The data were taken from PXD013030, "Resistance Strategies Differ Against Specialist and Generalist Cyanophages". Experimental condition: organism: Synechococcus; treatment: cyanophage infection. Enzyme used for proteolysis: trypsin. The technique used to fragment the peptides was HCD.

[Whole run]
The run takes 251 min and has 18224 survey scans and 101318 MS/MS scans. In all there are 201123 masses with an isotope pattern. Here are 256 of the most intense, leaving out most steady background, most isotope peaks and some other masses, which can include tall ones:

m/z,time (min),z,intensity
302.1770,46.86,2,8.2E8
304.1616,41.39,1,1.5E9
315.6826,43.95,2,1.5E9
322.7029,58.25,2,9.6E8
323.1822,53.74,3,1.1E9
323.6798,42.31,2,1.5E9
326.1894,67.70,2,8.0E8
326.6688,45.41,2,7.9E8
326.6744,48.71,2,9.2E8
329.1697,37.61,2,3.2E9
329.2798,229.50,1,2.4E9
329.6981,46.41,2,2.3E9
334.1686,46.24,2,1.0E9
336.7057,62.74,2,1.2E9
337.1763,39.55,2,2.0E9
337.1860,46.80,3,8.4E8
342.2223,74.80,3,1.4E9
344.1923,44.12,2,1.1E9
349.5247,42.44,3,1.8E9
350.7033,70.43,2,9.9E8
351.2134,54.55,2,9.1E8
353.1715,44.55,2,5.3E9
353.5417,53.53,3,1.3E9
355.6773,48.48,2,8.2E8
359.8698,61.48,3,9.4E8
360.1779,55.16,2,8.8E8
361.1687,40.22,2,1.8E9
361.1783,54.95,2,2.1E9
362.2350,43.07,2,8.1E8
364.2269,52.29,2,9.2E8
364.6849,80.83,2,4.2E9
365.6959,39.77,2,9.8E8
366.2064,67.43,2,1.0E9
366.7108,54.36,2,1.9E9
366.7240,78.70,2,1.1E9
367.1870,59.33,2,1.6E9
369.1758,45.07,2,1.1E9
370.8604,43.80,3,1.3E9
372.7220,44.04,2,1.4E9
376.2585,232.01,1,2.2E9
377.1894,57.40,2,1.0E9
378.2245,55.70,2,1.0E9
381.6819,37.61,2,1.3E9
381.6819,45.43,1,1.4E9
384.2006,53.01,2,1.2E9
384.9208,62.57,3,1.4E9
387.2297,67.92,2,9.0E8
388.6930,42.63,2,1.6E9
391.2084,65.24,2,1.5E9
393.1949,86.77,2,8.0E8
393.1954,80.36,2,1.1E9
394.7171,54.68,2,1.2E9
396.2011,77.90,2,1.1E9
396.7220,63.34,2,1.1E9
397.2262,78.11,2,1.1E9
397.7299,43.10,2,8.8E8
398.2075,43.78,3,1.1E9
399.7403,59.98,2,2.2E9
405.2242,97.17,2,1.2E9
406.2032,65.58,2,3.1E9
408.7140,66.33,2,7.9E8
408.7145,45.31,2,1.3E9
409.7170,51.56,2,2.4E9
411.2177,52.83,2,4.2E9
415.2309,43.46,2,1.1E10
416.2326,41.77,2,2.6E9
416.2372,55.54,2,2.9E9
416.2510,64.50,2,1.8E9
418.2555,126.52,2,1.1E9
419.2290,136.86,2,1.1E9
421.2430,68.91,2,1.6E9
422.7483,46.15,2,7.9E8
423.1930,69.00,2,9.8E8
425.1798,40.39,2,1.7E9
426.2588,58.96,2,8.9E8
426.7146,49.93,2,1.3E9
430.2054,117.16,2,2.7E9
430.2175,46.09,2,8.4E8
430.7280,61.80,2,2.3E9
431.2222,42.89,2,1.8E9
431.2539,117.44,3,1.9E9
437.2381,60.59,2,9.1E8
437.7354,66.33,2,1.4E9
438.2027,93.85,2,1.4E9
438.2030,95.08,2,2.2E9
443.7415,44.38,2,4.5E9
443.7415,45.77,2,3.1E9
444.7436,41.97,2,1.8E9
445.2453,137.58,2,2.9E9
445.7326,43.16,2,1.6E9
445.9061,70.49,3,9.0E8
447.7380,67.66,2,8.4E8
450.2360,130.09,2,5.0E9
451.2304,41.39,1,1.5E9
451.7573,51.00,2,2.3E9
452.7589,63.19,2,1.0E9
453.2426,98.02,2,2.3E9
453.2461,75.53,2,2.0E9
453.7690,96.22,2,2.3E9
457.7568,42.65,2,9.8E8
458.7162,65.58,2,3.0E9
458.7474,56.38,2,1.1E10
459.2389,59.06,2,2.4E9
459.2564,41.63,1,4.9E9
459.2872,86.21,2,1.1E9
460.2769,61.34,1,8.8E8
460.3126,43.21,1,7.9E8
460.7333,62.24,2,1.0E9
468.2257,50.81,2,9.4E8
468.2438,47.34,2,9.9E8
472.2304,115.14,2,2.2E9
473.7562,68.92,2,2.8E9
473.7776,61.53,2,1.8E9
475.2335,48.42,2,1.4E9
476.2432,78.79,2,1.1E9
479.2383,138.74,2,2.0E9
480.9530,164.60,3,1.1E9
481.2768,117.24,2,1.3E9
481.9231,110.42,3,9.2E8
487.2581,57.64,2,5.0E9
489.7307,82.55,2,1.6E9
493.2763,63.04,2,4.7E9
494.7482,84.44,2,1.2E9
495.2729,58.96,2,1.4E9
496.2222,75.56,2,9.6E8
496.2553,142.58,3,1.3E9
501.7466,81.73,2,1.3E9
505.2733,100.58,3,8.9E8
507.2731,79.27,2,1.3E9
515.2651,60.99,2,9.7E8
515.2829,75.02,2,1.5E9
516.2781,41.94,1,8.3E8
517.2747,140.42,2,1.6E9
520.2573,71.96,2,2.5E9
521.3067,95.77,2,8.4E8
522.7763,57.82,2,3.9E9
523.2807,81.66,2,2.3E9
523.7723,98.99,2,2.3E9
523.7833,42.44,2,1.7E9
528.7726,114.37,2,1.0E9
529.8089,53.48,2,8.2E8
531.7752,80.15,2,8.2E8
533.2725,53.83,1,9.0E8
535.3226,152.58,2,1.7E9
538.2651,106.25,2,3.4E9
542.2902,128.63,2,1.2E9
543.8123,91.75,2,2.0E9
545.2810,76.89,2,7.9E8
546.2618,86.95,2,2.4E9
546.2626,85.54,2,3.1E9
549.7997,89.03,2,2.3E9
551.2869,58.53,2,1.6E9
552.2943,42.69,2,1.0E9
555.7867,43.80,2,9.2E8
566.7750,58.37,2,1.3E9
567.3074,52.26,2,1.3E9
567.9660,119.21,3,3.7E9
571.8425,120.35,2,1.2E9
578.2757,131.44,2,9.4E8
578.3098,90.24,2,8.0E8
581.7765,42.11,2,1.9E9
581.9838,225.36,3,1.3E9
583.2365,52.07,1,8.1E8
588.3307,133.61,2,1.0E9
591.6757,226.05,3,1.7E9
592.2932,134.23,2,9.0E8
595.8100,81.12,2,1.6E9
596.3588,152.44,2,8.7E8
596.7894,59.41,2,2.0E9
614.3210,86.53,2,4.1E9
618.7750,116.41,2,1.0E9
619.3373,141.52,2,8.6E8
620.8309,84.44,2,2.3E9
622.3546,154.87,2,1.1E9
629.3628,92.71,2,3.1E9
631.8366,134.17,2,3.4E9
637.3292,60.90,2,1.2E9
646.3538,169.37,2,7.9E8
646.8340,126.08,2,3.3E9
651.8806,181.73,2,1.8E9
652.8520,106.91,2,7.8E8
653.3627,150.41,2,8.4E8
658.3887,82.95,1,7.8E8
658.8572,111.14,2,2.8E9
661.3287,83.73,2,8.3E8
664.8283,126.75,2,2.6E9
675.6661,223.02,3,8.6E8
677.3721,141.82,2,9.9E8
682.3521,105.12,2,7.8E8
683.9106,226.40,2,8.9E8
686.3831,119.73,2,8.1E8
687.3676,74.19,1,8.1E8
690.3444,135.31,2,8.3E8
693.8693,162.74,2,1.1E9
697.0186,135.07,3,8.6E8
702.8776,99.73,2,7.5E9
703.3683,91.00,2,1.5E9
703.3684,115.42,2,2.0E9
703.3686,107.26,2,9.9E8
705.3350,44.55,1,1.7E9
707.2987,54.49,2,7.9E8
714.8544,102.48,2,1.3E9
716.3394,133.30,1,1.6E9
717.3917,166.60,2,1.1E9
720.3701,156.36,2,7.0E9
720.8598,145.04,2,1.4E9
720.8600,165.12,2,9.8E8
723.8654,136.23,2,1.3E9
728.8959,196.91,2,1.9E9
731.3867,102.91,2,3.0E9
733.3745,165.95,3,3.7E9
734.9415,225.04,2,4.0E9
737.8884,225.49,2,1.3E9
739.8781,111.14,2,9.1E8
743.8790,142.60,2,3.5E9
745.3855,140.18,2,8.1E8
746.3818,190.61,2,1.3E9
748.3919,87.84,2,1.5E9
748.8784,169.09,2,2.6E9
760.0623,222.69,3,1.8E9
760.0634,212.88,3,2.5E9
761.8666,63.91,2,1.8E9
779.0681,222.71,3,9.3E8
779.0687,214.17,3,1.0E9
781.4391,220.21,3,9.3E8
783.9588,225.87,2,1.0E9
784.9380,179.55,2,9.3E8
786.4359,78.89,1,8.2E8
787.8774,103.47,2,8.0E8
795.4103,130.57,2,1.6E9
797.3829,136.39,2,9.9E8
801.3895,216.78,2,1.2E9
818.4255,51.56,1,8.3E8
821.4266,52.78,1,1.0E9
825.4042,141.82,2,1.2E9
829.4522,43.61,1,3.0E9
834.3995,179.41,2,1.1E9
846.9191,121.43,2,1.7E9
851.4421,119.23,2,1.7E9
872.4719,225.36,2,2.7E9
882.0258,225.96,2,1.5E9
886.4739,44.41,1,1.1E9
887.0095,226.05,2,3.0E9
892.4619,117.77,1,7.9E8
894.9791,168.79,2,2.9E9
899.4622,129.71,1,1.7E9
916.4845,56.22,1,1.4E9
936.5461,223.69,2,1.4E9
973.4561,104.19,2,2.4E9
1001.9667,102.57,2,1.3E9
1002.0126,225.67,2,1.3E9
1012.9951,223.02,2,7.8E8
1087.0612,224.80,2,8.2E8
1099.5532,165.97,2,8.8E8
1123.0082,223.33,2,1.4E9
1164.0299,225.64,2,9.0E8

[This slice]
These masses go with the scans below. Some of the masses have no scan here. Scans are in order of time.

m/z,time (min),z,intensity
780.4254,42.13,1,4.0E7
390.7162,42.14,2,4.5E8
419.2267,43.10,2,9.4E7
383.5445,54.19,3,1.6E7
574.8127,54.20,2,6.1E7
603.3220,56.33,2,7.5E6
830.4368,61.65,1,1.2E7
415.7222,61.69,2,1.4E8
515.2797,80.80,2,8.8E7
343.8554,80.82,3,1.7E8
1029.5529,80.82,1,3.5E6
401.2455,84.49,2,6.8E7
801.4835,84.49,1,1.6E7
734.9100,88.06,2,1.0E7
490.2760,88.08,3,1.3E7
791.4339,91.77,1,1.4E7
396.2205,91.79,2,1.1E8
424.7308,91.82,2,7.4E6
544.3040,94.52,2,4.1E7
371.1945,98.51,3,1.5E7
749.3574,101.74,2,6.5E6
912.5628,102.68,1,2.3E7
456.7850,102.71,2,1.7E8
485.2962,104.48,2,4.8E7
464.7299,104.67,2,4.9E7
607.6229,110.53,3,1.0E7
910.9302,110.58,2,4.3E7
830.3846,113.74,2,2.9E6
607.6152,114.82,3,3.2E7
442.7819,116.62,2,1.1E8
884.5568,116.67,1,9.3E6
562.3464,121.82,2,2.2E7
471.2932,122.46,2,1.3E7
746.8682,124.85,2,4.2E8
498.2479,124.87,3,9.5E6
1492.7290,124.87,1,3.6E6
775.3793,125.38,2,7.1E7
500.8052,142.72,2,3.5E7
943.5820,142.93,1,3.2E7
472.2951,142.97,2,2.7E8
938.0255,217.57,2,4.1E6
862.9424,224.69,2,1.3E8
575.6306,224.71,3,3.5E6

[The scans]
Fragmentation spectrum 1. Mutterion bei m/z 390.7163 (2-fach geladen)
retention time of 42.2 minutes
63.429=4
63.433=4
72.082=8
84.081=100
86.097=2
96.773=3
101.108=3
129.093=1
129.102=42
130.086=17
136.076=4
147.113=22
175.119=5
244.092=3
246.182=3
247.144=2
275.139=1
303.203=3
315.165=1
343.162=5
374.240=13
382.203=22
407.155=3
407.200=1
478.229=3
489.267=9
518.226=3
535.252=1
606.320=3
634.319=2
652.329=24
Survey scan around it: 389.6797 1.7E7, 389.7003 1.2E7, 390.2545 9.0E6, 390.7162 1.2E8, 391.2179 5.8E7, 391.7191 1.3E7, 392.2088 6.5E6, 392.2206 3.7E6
Matches:
* KYDAGVK 99%
What each peak is: y1 = 147.113 | y2 = 246.182 | y3 = 303.203 | y4 = 374.240 | y5 = 489.267 | y6 = 652.329 | b4 = 478.229 | b5 = 535.252 | b6 = 634.319 | y1-H2O = 129.102 | y1-NH3 = 130.086 | b2-NH3 = 275.139 | b5-NH3 = 518.226 | a1 = 101.108 | a6 = 606.320 | precursor-NH3^2+ = 382.203 | internal-DAG = 244.092 | internal-DAGV = 343.162 | internal-YDAG = 407.155 | imm. V = 72.082 | imm. K-NH3 = 84.081 | imm. Y = 136.076

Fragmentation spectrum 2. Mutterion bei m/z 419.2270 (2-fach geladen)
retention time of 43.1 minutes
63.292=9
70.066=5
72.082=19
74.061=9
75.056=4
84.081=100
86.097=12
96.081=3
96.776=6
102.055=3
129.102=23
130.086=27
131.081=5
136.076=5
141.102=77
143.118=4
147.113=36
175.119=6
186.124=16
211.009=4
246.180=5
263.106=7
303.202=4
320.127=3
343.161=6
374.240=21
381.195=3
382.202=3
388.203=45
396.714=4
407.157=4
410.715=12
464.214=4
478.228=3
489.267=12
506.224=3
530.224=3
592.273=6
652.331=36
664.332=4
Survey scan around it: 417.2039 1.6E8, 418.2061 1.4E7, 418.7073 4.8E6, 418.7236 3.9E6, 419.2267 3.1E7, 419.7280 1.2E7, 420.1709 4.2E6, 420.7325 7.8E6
Relative to scan 1, the neutral mass is about 57.02 Da heavier. Recurring here: that scan's y1, y2, y3, y4, y5 and y6. Moved by the same mass: scan 1's b5 to 592.273.
Matches:
* (cam)-KYDAGVK 75%
* K(cam)YDAGVK 15%
The peaks do not settle the modification site.
What each peak is (best match): y1 = 147.113 | y2 = 246.180 | y3 = 303.202 | y4 = 374.240 | y5 = 489.267 | y6 = 652.331 | b1 = 186.124 | b3 = 464.214 | b5 = 592.273 | y1-H2O = 129.102 | y1-NH3 = 130.086 | precursor-NH3^2+ = 410.715 | internal-DAGV = 343.161 | internal-YDAG = 407.157 | imm. V = 72.082 | imm. K-NH3 = 84.081 | imm. Y = 136.076

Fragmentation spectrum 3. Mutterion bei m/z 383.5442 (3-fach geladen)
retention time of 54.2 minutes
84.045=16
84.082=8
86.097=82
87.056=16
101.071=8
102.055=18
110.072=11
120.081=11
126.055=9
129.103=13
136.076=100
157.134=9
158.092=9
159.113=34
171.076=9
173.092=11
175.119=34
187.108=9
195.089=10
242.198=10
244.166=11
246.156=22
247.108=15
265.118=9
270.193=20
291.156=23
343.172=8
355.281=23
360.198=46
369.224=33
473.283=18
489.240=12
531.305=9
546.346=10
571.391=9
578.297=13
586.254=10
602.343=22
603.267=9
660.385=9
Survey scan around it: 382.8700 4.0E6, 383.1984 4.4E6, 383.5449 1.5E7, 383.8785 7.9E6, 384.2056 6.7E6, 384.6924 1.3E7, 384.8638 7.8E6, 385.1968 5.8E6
Matches:
* RIIYNENAR 99%
What each peak is: y1 = 175.119 | y2 = 246.156 | y3 = 360.198 | y4 = 489.240 | b2 = 270.193 | b4 = 546.346 | b5 = 660.385 | y1-NH3 = 158.092 | y3-NH3 = 343.172 | y5-NH3 = 586.254 | a2 = 242.198 | a3 = 355.281 | imm. E-H2O = 84.045 | imm. L/I = 86.097 | imm. N = 87.056 | imm. E = 102.055 | imm. Y = 136.076

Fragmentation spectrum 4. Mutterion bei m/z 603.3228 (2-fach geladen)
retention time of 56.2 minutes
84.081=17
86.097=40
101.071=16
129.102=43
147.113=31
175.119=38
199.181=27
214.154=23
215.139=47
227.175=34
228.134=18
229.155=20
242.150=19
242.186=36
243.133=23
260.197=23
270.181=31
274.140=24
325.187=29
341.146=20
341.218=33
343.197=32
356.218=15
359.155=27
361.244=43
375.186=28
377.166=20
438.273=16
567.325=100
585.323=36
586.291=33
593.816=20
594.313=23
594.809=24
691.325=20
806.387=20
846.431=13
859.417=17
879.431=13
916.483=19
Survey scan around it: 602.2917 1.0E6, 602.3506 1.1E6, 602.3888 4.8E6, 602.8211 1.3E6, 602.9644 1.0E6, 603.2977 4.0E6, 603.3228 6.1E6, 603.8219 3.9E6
Matches: unidentified

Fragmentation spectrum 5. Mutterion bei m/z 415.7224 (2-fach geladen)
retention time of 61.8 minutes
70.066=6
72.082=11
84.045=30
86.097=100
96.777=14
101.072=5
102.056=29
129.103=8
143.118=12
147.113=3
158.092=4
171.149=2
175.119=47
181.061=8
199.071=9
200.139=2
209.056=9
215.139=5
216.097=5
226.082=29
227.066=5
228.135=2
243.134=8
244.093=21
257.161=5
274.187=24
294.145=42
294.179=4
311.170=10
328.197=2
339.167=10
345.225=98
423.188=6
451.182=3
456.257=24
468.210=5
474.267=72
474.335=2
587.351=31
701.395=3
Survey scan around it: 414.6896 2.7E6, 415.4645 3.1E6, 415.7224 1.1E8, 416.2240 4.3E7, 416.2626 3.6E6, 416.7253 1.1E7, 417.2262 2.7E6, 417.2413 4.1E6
Matches:
* ENLEAVR 95%
What each peak is: y1 = 175.119 | y2 = 274.187 | y3 = 345.225 | y4 = 474.267 | y5 = 587.351 | y5^2+ = 294.179 | y6 = 701.395 | b2 = 244.093 | y1-NH3 = 158.092 | y2-NH3 = 257.161 | y3-NH3 = 328.197 | y4-H2O = 456.257 | b2-H2O = 226.082 | b2-NH3 = 227.066 | b3-H2O = 339.167 | b4-H2O = 468.210 | a1 = 102.056 | a2 = 216.097 | internal-NL-CO = 200.139 | internal-LE-CO = 215.139 | internal-NL = 228.135 | internal-LE = 243.134 | imm. V = 72.082 | imm. E-H2O = 84.045 | imm. L/I = 86.097

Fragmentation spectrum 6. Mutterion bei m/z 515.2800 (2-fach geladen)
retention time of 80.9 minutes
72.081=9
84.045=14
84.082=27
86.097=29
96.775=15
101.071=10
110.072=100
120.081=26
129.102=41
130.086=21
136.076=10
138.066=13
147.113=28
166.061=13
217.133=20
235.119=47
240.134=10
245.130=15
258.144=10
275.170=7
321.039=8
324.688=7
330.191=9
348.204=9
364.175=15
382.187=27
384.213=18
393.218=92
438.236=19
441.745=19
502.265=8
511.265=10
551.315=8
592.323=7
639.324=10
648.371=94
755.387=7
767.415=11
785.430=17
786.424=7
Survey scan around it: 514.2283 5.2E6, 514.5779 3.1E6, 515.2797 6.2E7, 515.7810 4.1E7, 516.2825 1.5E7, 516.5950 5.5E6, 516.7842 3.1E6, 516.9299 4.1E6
Matches:
* FPHPIYQK 99%
What each peak is: y1 = 147.113 | y2 = 275.170 | y3 = 438.236 | y4 = 551.315 | y5 = 648.371 | y5^2+ = 324.688 | y6 = 785.430 | y6^2+ = 393.218 | y7^2+ = 441.745 | b2 = 245.130 | b3 = 382.187 | b5 = 592.323 | b6 = 755.387 | y1-H2O = 129.102 | y1-NH3 = 130.086 | y2-NH3 = 258.144 | b3-H2O = 364.175 | a2 = 217.133 | internal-PH = 235.119 | internal-HPI = 348.204 | internal-PIYQ = 502.265 | internal-HPIY = 511.265 | imm. Q-NH3 = 84.045 | imm. K-NH3 = 84.082 | imm. L/I = 86.097 | imm. Q = 101.071 | imm. H = 110.072 | imm. F = 120.081 | imm. Y = 136.076

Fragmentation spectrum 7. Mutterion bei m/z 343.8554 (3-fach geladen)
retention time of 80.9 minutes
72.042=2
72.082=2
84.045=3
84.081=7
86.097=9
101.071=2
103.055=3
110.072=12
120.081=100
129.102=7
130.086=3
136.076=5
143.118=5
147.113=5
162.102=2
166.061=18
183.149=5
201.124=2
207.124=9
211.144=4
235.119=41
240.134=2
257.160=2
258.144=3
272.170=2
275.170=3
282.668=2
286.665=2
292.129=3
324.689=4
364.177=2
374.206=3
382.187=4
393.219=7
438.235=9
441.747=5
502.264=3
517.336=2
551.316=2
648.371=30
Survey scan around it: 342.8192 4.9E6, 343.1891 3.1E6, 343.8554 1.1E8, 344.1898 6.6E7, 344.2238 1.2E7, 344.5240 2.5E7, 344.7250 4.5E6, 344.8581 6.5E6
The same neutral mass as scan 6, at another charge and at about the same time. The peaks in common include scan 6's y1, y2, y3, y4, y5, y5^2+, y6^2+ and y7^2+.
Matches:
* FPHPIYQK 99%
What each peak is: y1 = 147.113 | y2 = 275.170 | y3 = 438.235 | y4 = 551.316 | y5 = 648.371 | y5^2+ = 324.689 | y6^2+ = 393.219 | y7^2+ = 441.747 | b3 = 382.187 | y1-H2O = 129.102 | y1-NH3 = 130.086 | y2-H2O = 257.160 | y2-NH3 = 258.144 | b3-H2O = 364.177 | internal-PI-CO = 183.149 | internal-PH-CO = 207.124 | internal-PI = 211.144 | internal-PH = 235.119 | internal-YQ = 292.129 | internal-PIY = 374.206 | internal-PIYQ = 502.264 | imm. Q-NH3 = 84.045 | imm. K-NH3 = 84.081 | imm. L/I = 86.097 | imm. Q = 101.071 | imm. H = 110.072 | imm. F = 120.081 | imm. Y = 136.076

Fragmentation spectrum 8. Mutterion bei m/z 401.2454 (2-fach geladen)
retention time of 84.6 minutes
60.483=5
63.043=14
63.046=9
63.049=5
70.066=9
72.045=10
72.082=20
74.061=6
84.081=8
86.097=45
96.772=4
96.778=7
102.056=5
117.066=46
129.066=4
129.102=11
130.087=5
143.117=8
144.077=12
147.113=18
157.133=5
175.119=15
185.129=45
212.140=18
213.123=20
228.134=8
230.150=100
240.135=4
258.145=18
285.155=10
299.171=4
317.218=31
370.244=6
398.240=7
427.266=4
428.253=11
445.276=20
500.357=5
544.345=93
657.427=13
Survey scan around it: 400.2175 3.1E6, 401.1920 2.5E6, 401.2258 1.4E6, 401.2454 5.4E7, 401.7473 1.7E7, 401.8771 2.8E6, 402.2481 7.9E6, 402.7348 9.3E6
Matches:
* (cam)-SLVQGLK 85%
* another sequence or form 15%
What each peak is: y1 = 147.113 | y3 = 317.218 | y4 = 445.276 | y5 = 544.345 | y6 = 657.427 | b2 = 258.145 | y1-H2O = 129.102 | y1-NH3 = 130.087 | y4-H2O = 427.266 | y4-NH3 = 428.253 | b2-H2O = 240.135 | a1 = 117.066 | a2 = 230.150 | internal-VQ = 228.134 | internal-VQG = 285.155 | internal-QGL = 299.171 | internal-LVQG = 398.240 | imm. V = 72.082 | imm. K-NH3 = 84.081 | imm. L/I = 86.097

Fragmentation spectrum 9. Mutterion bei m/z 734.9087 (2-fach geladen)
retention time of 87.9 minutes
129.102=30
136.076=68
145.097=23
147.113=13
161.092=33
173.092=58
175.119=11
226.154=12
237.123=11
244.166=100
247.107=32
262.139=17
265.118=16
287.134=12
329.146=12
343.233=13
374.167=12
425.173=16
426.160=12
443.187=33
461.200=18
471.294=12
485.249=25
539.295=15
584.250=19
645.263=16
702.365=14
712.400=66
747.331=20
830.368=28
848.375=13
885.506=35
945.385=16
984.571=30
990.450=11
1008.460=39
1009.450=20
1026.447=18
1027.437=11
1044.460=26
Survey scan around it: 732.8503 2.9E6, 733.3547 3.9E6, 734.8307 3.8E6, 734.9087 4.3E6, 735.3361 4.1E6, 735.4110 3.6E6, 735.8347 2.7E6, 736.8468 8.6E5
Matches: not identified

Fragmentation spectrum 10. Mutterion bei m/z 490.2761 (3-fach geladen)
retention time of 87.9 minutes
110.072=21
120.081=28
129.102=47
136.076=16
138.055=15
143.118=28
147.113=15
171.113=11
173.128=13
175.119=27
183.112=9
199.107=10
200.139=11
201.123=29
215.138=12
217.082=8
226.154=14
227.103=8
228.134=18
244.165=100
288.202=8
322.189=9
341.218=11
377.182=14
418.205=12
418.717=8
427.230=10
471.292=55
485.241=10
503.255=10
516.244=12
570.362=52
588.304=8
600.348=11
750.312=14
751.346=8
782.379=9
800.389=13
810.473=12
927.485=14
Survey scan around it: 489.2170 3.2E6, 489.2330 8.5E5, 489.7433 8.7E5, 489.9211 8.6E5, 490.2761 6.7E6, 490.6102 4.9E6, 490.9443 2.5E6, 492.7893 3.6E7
Matches: no reliable match

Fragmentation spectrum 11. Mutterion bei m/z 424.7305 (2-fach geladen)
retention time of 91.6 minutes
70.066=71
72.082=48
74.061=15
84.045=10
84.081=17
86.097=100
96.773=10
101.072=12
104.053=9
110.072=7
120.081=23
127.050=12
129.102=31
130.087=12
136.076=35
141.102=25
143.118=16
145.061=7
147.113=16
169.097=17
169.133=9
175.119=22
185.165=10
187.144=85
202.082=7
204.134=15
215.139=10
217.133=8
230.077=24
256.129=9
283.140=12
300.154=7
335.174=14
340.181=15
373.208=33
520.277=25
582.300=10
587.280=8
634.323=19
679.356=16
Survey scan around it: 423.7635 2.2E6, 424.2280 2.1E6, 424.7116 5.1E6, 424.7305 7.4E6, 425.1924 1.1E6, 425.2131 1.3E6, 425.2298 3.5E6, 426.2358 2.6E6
Matches:
* TIDALM(cam)K 40%
* another sequence or form 60%
What each peak is: y1 = 147.113 | y2 = 335.174 | y5 = 634.323 | b2 = 215.139 | y1-H2O = 129.102 | y1-NH3 = 130.087 | a1 = 74.061 | a2 = 187.144 | internal-IDA = 300.154 | imm. K-NH3 = 84.081 | imm. L/I = 86.097 | imm. M = 104.053

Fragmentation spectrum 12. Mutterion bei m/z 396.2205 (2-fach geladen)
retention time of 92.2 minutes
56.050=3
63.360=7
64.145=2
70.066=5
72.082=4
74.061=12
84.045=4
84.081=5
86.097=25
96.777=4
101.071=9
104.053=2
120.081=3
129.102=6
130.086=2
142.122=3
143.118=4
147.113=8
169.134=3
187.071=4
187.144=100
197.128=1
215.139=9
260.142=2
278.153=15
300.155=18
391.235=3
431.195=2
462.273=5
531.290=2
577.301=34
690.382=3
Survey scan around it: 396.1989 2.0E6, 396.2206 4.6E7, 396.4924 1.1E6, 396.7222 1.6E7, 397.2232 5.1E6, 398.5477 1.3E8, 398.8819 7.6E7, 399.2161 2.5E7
Matches:
* TIDALMK 99%
What each peak is: y1 = 147.113 | y2 = 278.153 | y3 = 391.235 | y4 = 462.273 | y5 = 577.301 | y6 = 690.382 | b2 = 215.139 | y1-H2O = 129.102 | y1-NH3 = 130.086 | y2-H2O = 260.142 | b2-H2O = 197.128 | a1 = 74.061 | a2 = 187.144 | internal-DA = 187.071 | internal-IDA = 300.155 | internal-DALM = 431.195 | imm. K-NH3 = 84.081 | imm. L/I = 86.097 | imm. M = 104.053

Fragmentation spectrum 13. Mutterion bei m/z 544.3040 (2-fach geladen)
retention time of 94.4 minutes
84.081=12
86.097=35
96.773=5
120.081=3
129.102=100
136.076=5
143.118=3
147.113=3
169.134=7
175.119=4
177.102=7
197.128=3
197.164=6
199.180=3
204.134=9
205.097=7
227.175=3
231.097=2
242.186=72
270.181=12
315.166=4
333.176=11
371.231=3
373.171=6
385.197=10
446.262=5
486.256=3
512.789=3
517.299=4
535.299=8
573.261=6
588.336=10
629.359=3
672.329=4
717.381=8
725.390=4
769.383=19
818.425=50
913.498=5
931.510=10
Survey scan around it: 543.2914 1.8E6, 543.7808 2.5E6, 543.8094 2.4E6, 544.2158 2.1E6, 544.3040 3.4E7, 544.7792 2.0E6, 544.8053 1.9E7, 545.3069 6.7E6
Matches:
* (cam)-VLTEAAIEGK 90%
What each peak is: y1 = 147.113 | y2 = 204.134 | y3 = 333.176 | y4 = 446.262 | y5 = 517.299 | y6 = 588.336 | y7 = 717.381 | y8 = 818.425 | y9 = 931.510 | b2 = 270.181 | b3 = 371.231 | y3-H2O = 315.166 | y9-H2O = 913.498 | a1 = 129.102 | a2 = 242.186 | precursor-H2O^2+ = 535.299 | internal-TE = 231.097 | internal-TEAA = 373.171 | imm. K-NH3 = 84.081 | imm. L/I = 86.097

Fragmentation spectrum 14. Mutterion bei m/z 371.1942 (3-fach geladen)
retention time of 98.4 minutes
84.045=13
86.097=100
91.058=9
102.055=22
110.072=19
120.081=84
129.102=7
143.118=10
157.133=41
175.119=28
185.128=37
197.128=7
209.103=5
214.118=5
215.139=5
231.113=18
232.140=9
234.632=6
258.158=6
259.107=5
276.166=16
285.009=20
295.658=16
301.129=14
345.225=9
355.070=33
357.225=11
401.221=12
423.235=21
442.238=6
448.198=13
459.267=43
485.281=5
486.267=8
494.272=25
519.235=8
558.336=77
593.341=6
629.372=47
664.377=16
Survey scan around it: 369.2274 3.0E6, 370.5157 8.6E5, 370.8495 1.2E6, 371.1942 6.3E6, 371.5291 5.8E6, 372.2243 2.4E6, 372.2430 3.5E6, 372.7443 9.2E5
Matches:
* FYHAVAFTR 99%
What each peak is: y1 = 175.119 | y2 = 276.166 | y3 = 423.235 | y4 = 494.272 | y5 = 593.341 | y6 = 664.377 | y7^2+ = 401.221 | b3 = 448.198 | b4 = 519.235 | y2-H2O = 258.158 | imm. H = 110.072 | imm. F = 120.081

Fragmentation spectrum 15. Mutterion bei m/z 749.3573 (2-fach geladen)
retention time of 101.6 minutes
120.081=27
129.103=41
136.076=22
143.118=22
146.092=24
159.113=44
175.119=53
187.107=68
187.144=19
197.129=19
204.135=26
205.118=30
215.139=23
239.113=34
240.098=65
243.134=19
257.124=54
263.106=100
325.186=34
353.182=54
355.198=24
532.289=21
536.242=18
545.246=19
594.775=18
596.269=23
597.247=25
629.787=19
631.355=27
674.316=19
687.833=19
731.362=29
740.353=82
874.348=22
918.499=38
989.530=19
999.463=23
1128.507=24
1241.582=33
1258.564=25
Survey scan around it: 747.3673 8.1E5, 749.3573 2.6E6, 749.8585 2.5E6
Matches:
* QQIEDYDKSVSVS 90%
What each peak is: y2 = 205.118 | y9 = 999.463 | y10 = 1128.507 | y11 = 1241.582 | b2 = 257.124 | y2-H2O = 187.107 | b2-H2O = 239.113 | b2-NH3 = 240.098 | b3-NH3 = 353.182 | b5-H2O = 596.269 | b5-NH3 = 597.247 | b9-H2O^2+ = 545.246 | b10-H2O^2+ = 594.775 | b12-H2O^2+ = 687.833 | precursor-H2O^2+ = 740.353 | internal-IE-CO = 215.139 | internal-IE = 243.134 | imm. Y = 136.076

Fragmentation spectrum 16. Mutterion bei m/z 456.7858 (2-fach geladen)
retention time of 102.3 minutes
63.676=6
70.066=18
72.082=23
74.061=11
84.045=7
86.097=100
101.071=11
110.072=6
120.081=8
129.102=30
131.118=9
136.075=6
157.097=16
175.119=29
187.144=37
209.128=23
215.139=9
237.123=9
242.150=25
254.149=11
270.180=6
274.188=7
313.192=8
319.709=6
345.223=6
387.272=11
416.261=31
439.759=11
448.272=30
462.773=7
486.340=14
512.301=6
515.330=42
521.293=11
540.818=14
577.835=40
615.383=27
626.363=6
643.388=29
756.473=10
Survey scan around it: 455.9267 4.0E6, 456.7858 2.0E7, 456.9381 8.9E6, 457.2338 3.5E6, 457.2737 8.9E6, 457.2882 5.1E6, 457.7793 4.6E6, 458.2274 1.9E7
Matches:
* GVLQVAAVR 99%
What each peak is: y1 = 175.119 | y2 = 274.188 | y3 = 345.223 | y4 = 416.261 | y5 = 515.330 | y6 = 643.388 | y7 = 756.473 | b2 = 157.097 | b3 = 270.180 | y6-NH3 = 626.363 | a2 = 129.102 | precursor-NH3^2+ = 448.272 | internal-LQ = 242.150 | imm. V = 72.082 | imm. Q-NH3 = 84.045 | imm. L/I = 86.097 | imm. Q = 101.071

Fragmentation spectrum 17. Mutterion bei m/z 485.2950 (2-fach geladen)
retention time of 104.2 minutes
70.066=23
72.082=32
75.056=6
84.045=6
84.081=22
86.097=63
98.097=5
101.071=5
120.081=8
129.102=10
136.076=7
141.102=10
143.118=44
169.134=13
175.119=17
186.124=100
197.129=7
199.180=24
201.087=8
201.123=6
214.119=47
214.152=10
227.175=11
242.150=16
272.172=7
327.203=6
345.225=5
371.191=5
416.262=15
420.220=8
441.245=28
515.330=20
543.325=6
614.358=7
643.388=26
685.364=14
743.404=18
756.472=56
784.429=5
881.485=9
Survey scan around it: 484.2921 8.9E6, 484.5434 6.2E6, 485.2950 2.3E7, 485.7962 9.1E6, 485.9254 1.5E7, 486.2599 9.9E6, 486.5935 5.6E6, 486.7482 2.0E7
Against scan 16, the neutral mass is about 57.02 Da heavier. Recurring here: scan 16's y1, y3, y4, y5, y6 and y7. Moved by the same mass: scan 16's b2 to 214.119, b3 to 327.203.
Matches:
* (cam)-GVLQVAAVR 65%
* another sequence or form 35%
What each peak is: y1 = 175.119 | y3 = 345.225 | y4 = 416.262 | y5 = 515.330 | y6 = 643.388 | y7 = 756.472 | b2 = 214.119 | b3 = 327.203 | a2 = 186.124 | internal-LQ = 242.150 | imm. V = 72.082 | imm. Q-NH3 = 84.045 | imm. L/I = 86.097 | imm. Q = 101.071

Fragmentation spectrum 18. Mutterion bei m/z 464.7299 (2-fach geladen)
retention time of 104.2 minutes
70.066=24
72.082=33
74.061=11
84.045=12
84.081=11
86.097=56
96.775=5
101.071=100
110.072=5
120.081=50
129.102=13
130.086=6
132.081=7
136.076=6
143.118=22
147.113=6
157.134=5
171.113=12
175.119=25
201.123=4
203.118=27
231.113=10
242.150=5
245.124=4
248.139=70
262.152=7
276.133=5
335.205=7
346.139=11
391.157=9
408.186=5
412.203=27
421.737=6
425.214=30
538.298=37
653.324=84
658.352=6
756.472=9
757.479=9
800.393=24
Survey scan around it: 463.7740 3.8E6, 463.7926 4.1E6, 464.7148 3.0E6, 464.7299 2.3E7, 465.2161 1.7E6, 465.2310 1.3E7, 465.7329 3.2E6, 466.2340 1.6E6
Matches:
* (cam)-AFDIYSR 85%
* another sequence or form 15%
What each peak is: y1 = 175.119 | y2 = 262.152 | y3 = 425.214 | y4 = 538.298 | y5 = 653.324 | y6 = 800.393 | b2 = 276.133 | b3 = 391.157 | y2-NH3 = 245.124 | y3-NH3 = 408.186 | a1 = 101.071 | a2 = 248.139 | imm. L/I = 86.097 | imm. F = 120.081 | imm. Y = 136.076

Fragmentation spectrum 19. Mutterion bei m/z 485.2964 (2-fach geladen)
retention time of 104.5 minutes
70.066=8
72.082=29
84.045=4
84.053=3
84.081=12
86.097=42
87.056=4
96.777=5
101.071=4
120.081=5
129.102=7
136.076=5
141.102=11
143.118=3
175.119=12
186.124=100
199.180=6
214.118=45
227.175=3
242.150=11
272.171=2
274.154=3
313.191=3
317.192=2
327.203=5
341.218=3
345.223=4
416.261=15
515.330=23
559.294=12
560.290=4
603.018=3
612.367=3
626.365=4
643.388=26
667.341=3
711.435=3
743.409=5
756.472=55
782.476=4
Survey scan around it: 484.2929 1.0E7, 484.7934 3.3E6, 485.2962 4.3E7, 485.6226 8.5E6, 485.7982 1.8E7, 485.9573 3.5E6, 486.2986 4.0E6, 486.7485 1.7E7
Relative to scan 16, the neutral mass is about 57.02 Da heavier. Shared peaks include scan 16's y1, y3, y4, y5, y6 and y7. Moved by the same mass: scan 16's b2 to 214.118, b3 to 327.203.
Matches:
* (cam)-GVLQVAAVR 65%
* another sequence or form 35%
What each peak is: y1 = 175.119 | y3 = 345.223 | y4 = 416.261 | y5 = 515.330 | y6 = 643.388 | y7 = 756.472 | b2 = 214.118 | b3 = 327.203 | y6-NH3 = 626.365 | a1 = 87.056 | a2 = 186.124 | internal-LQ = 242.150 | internal-VLQ = 341.218 | imm. V = 72.082 | imm. Q-NH3 = 84.045 | imm. L/I = 86.097 | imm. Q = 101.071

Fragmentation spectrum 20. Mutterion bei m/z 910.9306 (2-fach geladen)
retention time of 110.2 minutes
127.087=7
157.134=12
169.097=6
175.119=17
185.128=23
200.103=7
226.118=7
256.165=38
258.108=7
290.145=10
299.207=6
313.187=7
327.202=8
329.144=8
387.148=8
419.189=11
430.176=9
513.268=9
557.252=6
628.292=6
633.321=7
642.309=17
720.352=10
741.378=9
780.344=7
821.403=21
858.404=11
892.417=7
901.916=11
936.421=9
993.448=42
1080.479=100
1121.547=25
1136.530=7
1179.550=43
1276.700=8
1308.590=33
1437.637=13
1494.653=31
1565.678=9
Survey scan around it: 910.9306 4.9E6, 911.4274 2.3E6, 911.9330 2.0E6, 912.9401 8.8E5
Matches:
* ALAAGQ(deam)EVSGDTSTLEDR 99%
What each peak is: y1 = 175.119 | y2 = 290.145 | y3 = 419.189 | y5 = 633.321 | y6 = 720.352 | y7 = 821.403 | y8 = 936.421 | y9 = 993.448 | y10 = 1080.479 | y11 = 1179.550 | y12 = 1308.590 | y13 = 1437.637 | y14 = 1494.653 | y15 = 1565.678 | b2 = 185.128 | b3 = 256.165 | b4 = 327.202 | b6 = 513.268 | b7 = 642.309 | b8 = 741.378 | a2 = 157.134 | a4 = 299.207 | precursor-H2O^2+ = 901.916 | internal-AAG = 200.103 | internal-AGQ(deam) = 258.108 | internal-LAAG = 313.187 | internal-AAGQ(deam) = 329.144 | internal-AGQ(deam)E = 387.148

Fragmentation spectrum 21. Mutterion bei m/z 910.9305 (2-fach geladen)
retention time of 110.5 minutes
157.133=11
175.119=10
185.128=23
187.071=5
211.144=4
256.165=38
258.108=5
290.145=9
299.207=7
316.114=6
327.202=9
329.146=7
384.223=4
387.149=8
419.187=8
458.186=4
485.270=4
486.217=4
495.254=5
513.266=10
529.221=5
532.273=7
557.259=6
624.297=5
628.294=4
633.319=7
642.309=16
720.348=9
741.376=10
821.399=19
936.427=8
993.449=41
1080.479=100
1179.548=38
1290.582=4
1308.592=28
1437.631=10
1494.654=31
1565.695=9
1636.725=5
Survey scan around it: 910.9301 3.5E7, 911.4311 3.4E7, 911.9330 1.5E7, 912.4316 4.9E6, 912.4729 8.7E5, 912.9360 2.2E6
The same precursor as scan 20 and at about the same time. Shared peaks include scan 20's y8, y9, y10, y11, y12, y13, y14 and y15.
Matches:
* ALAAGQ(deam)EVSGDTSTLEDR 99%
What each peak is: y1 = 175.119 | y2 = 290.145 | y3 = 419.187 | y4 = 532.273 | y5 = 633.319 | y6 = 720.348 | y7 = 821.399 | y8 = 936.427 | y9 = 993.449 | y10 = 1080.479 | y11 = 1179.548 | y12 = 1308.592 | y13 = 1437.631 | y14 = 1494.654 | y15 = 1565.695 | y16 = 1636.725 | b2 = 185.128 | b3 = 256.165 | b4 = 327.202 | b5 = 384.223 | b6 = 513.266 | b7 = 642.309 | b8 = 741.376 | y12-H2O = 1290.582 | b6-H2O = 495.254 | b7-H2O = 624.297 | a2 = 157.133 | a4 = 299.207 | a6 = 485.270 | internal-GQ(deam) = 187.071 | internal-AGQ(deam) = 258.108 | internal-GQ(deam)E = 316.114 | internal-AAGQ(deam) = 329.146 | internal-AGQ(deam)E = 387.149

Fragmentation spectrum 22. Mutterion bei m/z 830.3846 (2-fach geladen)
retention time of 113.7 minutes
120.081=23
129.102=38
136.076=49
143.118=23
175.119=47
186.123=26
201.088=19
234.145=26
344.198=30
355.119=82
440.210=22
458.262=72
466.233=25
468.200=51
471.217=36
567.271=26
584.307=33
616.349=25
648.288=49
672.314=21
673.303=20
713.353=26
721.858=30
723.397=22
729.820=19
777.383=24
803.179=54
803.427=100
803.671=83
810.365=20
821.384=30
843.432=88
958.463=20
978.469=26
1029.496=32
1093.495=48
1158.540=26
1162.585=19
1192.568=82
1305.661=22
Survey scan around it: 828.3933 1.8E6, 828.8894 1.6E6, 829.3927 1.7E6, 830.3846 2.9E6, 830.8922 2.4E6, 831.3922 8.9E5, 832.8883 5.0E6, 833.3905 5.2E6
Matches:
* GC(cam)HIVDTTC(cam)PWVSK 99%
What each peak is: y2 = 234.145 | y5 = 616.349 | y8 = 978.469 | y9 = 1093.495 | y10 = 1192.568 | y11 = 1305.661 | y12^2+ = 721.858 | b3 = 355.119 | b4 = 468.200 | b5 = 567.271 | y1-H2O = 129.102 | y12-NH3^2+ = 713.353 | a4 = 440.210 | precursor-H2O^2+ = 821.384

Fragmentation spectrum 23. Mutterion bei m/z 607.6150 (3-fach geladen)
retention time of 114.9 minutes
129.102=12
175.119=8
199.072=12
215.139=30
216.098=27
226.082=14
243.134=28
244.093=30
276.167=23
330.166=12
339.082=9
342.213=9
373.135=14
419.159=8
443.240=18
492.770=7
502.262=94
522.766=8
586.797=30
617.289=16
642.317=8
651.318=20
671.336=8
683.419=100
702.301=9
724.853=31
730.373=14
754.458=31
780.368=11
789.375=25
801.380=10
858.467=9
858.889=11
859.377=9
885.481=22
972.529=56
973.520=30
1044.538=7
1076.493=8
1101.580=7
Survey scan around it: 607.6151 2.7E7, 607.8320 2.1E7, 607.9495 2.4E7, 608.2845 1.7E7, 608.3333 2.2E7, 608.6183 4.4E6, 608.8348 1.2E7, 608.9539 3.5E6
Matches: unidentified

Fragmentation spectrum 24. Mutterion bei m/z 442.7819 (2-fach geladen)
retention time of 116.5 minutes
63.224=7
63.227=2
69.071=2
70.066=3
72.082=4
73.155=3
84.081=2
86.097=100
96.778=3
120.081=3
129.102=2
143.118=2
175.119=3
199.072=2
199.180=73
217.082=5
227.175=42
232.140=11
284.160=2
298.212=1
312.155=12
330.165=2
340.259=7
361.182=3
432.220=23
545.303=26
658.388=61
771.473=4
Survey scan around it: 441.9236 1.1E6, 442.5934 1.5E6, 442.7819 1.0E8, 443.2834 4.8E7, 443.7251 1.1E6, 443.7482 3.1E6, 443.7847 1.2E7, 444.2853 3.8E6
Matches:
* IILLAEGR 99%
What each peak is: y1 = 175.119 | y2 = 232.140 | y3 = 361.182 | y4 = 432.220 | y5 = 545.303 | y6 = 658.388 | y7 = 771.473 | b2 = 227.175 | b3 = 340.259 | a2 = 199.180 | internal-LLA = 298.212 | imm. L/I = 86.097

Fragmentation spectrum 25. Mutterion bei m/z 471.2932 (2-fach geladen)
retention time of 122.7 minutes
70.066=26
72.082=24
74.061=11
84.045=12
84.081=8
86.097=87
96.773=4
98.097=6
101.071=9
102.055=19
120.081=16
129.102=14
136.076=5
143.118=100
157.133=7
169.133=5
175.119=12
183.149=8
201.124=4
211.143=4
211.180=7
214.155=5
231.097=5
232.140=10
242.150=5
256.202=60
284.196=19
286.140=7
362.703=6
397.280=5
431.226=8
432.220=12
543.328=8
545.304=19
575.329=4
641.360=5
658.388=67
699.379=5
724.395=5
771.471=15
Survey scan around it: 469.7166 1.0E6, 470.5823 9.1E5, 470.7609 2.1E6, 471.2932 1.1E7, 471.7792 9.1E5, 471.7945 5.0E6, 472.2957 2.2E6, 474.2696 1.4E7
Relative to scan 24, the neutral mass is about 57.02 Da heavier. Shared peaks include that scan's y1, y2, y4, y5, y6 and y7. Shifted by that mass: scan 24's b2 to 284.196, b3 to 397.280.
Matches:
* (cam)-IILLAEGR 85%
* another sequence or form 15%
What each peak is: y1 = 175.119 | y2 = 232.140 | y4 = 432.220 | y5 = 545.304 | y6 = 658.388 | y7 = 771.471 | b2 = 284.196 | b3 = 397.280 | y6-NH3 = 641.360 | a1 = 143.118 | a2 = 256.202 | imm. E-H2O = 84.045 | imm. L/I = 86.097 | imm. E = 102.055

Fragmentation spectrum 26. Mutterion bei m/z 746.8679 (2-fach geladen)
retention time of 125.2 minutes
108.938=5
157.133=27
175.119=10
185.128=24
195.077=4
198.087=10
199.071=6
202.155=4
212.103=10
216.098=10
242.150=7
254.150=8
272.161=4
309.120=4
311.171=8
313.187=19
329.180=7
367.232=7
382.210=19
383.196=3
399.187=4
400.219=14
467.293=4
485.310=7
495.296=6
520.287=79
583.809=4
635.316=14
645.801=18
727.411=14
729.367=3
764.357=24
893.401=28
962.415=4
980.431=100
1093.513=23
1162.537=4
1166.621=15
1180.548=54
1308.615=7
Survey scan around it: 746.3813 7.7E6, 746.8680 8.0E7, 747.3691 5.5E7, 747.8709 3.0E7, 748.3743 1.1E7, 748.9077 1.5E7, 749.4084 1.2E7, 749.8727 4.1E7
Matches:
* ALQSLSEEDPTFR 99%
What each peak is: y1 = 175.119 | y4 = 520.287 | y5 = 635.316 | y6 = 764.357 | y7 = 893.401 | y8 = 980.431 | y9 = 1093.513 | y10 = 1180.548 | y11 = 1308.615 | b2 = 185.128 | b3 = 313.187 | b4 = 400.219 | y8-H2O = 962.415 | y10-H2O = 1162.537 | y11-H2O^2+ = 645.801 | b4-H2O = 382.210 | b4-NH3 = 383.196 | b5-H2O = 495.296 | a2 = 157.133 | internal-QS-H2O = 198.087 | internal-QS = 216.098 | internal-LQ = 242.150 | internal-LQS-H2O = 311.171 | internal-LQS = 329.180

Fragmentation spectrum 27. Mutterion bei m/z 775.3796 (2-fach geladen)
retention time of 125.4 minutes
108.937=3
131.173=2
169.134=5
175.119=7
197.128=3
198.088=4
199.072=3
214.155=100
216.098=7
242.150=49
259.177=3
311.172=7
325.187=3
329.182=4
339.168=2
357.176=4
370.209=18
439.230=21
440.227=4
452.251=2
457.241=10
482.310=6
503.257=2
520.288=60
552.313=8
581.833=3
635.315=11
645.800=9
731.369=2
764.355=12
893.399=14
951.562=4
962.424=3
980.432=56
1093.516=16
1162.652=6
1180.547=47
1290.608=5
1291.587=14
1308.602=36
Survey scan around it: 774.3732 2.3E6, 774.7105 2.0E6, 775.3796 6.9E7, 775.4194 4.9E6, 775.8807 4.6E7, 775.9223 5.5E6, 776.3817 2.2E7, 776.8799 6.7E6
Relative to scan 26, this peptide measures about 57.02 Da heavier. The peaks in common include scan 26's y4, y5, y6, y7, y8, y9, y10 and y11. Shifted by that mass: that scan's b2 to 242.150, b3 to 370.209, b4 to 457.241.
Matches:
* (cam)-ALQSLSEEDPTFR 65%
* another sequence or form 35%
What each peak is: y1 = 175.119 | y4 = 520.288 | y5 = 635.315 | y6 = 764.355 | y7 = 893.399 | y8 = 980.432 | y9 = 1093.516 | y10 = 1180.547 | y11 = 1308.602 | b2 = 242.150 | b3 = 370.209 | b4 = 457.241 | y4-NH3 = 503.257 | y8-H2O = 962.424 | y11-NH3 = 1291.587 | y11-H2O^2+ = 645.800 | b4-H2O = 439.230 | b5-H2O = 552.313 | a2 = 214.155 | internal-QS-H2O = 198.088 | internal-QS = 216.098 | internal-LQS-H2O = 311.172 | internal-LQS = 329.182

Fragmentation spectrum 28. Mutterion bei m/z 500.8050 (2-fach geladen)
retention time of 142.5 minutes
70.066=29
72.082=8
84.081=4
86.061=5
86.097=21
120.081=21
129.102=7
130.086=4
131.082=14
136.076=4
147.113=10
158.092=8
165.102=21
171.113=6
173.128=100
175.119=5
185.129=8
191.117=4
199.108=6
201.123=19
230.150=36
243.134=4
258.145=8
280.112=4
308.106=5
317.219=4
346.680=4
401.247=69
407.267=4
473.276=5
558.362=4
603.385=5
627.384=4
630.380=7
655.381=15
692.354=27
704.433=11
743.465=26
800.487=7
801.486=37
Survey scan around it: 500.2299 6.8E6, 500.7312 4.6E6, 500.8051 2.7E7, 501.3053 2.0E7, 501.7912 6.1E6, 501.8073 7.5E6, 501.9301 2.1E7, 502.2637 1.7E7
Matches:
* (cam)-TVLELAGIK 55%
* another sequence or form 45%
What each peak is: y1 = 147.113 | y3 = 317.219 | y6 = 630.380 | y7 = 743.465 | b2 = 258.145 | y1-H2O = 129.102 | y1-NH3 = 130.086 | a1 = 131.082 | a2 = 230.150 | imm. V = 72.082 | imm. K-NH3 = 84.081 | imm. L/I = 86.097

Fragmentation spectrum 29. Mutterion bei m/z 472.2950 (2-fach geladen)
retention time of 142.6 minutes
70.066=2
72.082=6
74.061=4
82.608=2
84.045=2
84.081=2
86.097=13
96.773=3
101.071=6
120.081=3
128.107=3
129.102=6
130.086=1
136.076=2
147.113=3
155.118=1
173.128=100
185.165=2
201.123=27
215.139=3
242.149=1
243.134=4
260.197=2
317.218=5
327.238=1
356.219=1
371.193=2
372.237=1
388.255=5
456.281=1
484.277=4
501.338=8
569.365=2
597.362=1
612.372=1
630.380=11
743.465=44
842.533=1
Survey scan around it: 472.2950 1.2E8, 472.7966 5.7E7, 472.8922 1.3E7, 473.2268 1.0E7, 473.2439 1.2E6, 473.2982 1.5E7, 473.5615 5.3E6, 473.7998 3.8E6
Matches:
* TVLELAGIK 99%
What each peak is: y1 = 147.113 | y2 = 260.197 | y3 = 317.218 | y4 = 388.255 | y5 = 501.338 | y6 = 630.380 | y7 = 743.465 | y7^2+ = 372.237 | y8 = 842.533 | b2 = 201.123 | y1-H2O = 129.102 | y1-NH3 = 130.086 | y6-H2O = 612.372 | a1 = 74.061 | a2 = 173.128 | internal-LE-CO = 215.139 | internal-LAG = 242.149 | internal-LE = 243.134 | internal-LEL = 356.219 | internal-ELAG = 371.193 | imm. V = 72.082 | imm. E-H2O = 84.045 | imm. K-NH3 = 84.081 | imm. L/I = 86.097

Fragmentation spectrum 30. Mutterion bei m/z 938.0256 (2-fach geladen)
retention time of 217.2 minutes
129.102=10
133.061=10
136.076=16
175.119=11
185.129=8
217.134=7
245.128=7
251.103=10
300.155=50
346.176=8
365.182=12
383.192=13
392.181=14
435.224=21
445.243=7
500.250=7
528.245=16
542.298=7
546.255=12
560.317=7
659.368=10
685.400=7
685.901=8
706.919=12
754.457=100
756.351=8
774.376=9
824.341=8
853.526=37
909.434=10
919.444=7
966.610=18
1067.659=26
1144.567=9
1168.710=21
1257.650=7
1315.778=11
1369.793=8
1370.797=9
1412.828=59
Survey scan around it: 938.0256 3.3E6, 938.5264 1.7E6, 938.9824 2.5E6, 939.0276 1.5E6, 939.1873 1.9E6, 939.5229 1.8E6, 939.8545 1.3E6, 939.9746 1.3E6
Matches:
* IADYPFTTLVPNLGVVR 99%
What each peak is: y1 = 175.119 | y7 = 754.457 | y8 = 853.526 | y9 = 966.610 | y10 = 1067.659 | y11 = 1168.710 | y12 = 1315.778 | y13 = 1412.828 | y13^2+ = 706.919 | b2 = 185.129 | b3 = 300.155 | b8 = 909.434 | internal-PF-CO = 217.134 | internal-PF = 245.128 | internal-PFT = 346.176 | imm. Y = 136.076

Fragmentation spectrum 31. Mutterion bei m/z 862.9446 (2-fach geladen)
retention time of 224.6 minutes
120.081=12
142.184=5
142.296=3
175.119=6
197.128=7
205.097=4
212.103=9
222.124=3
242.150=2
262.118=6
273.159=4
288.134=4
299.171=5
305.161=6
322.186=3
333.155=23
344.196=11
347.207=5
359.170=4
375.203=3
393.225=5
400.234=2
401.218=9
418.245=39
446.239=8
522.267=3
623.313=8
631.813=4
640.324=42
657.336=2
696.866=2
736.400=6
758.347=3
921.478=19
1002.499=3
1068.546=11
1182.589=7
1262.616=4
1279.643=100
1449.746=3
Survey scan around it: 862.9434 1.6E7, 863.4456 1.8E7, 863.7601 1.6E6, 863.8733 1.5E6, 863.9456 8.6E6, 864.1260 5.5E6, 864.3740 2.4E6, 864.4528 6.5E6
Matches:
* AGFGLPNFGQLTEAFR 99%
What each peak is: y1 = 175.119 | y2 = 322.186 | y3 = 393.225 | y4 = 522.267 | y5 = 623.313 | y6 = 736.400 | y8 = 921.478 | y9 = 1068.546 | y10 = 1182.589 | y11 = 1279.643 | y11^2+ = 640.324 | y12^2+ = 696.866 | y13 = 1449.746 | b4 = 333.155 | b5 = 446.239 | b7 = 657.336 | y2-NH3 = 305.161 | y11-NH3 = 1262.616 | y11-NH3^2+ = 631.813 | a5 = 418.245 | internal-GF = 205.097 | internal-PN = 212.103 | internal-QL = 242.150 | internal-NF = 262.118 | internal-GQL = 299.171 | internal-PNF = 359.170 | internal-GFGL = 375.203 | imm. F = 120.081

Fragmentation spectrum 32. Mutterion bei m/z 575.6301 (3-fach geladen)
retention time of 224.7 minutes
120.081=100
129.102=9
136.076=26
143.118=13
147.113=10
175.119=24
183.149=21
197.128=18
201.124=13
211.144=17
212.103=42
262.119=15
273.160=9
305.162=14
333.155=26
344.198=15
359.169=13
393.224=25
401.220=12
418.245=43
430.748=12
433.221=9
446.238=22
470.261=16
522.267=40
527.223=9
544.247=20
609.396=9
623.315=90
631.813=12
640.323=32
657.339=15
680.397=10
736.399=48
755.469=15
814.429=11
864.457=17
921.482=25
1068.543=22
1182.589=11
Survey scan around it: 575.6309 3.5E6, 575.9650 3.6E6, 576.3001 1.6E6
Same neutral mass as scan 31, at another charge and at about the same time. The peaks in common include scan 31's y3, y4, y5, y6, y8, y9, y10 and y11^2+.
Matches:
* AGFGLPNFGQLTEAFR 99%
What each peak is: y1 = 175.119 | y3 = 393.224 | y4 = 522.267 | y5 = 623.315 | y6 = 736.399 | y7 = 864.457 | y8 = 921.482 | y9 = 1068.543 | y10 = 1182.589 | y11^2+ = 640.323 | b4 = 333.155 | b5 = 446.238 | b7 = 657.339 | y2-NH3 = 305.162 | y11-NH3^2+ = 631.813 | a5 = 418.245 | internal-LP-CO = 183.149 | internal-LP = 211.144 | internal-PN = 212.103 | internal-NF = 262.119 | internal-PNF = 359.169 | internal-PNFGQ = 544.247 | imm. F = 120.081

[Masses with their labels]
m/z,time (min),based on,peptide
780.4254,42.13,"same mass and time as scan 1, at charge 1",KYDAGVK
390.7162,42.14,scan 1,KYDAGVK
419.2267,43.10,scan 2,(cam)-KYDAGVK (site uncertain)
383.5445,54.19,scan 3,RIIYNENAR
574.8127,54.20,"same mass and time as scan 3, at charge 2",RIIYNENAR
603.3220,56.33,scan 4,unassigned
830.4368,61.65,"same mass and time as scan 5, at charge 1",ENLEAVR
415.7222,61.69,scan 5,ENLEAVR
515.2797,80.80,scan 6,FPHPIYQK
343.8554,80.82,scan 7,FPHPIYQK
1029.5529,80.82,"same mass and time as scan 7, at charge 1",FPHPIYQK
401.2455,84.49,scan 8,(cam)-SLVQGLK
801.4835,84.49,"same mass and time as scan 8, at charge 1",(cam)-SLVQGLK
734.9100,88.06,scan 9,unassigned
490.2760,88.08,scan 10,unassigned
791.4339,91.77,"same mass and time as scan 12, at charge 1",TIDALMK
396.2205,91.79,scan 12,TIDALMK
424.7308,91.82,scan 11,TIDALM(cam)K (only a guess)
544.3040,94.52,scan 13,(cam)-VLTEAAIEGK
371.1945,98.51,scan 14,FYHAVAFTR
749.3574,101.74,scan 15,QQIEDYDKSVSVS
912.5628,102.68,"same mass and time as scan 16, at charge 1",GVLQVAAVR
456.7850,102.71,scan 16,GVLQVAAVR
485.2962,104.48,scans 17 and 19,(cam)-GVLQVAAVR (uncertain)
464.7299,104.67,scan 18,(cam)-AFDIYSR
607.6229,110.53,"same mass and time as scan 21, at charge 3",ALAAGQ(deam)EVSGDTSTLEDR
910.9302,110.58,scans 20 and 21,ALAAGQ(deam)EVSGDTSTLEDR
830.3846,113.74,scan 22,GC(cam)HIVDTTC(cam)PWVSK
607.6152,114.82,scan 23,unassigned
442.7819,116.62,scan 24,IILLAEGR
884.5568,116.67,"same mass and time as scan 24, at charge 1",IILLAEGR
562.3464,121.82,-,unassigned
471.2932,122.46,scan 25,(cam)-IILLAEGR
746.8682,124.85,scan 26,ALQSLSEEDPTFR
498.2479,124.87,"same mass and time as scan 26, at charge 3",ALQSLSEEDPTFR
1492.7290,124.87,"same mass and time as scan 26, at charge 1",ALQSLSEEDPTFR
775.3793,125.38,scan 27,(cam)-ALQSLSEEDPTFR (uncertain)
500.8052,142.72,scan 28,(cam)-TVLELAGIK (uncertain)
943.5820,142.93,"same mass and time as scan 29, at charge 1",TVLELAGIK
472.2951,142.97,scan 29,TVLELAGIK
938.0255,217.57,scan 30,IADYPFTTLVPNLGVVR
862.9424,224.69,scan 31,AGFGLPNFGQLTEAFR
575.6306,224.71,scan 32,AGFGLPNFGQLTEAFR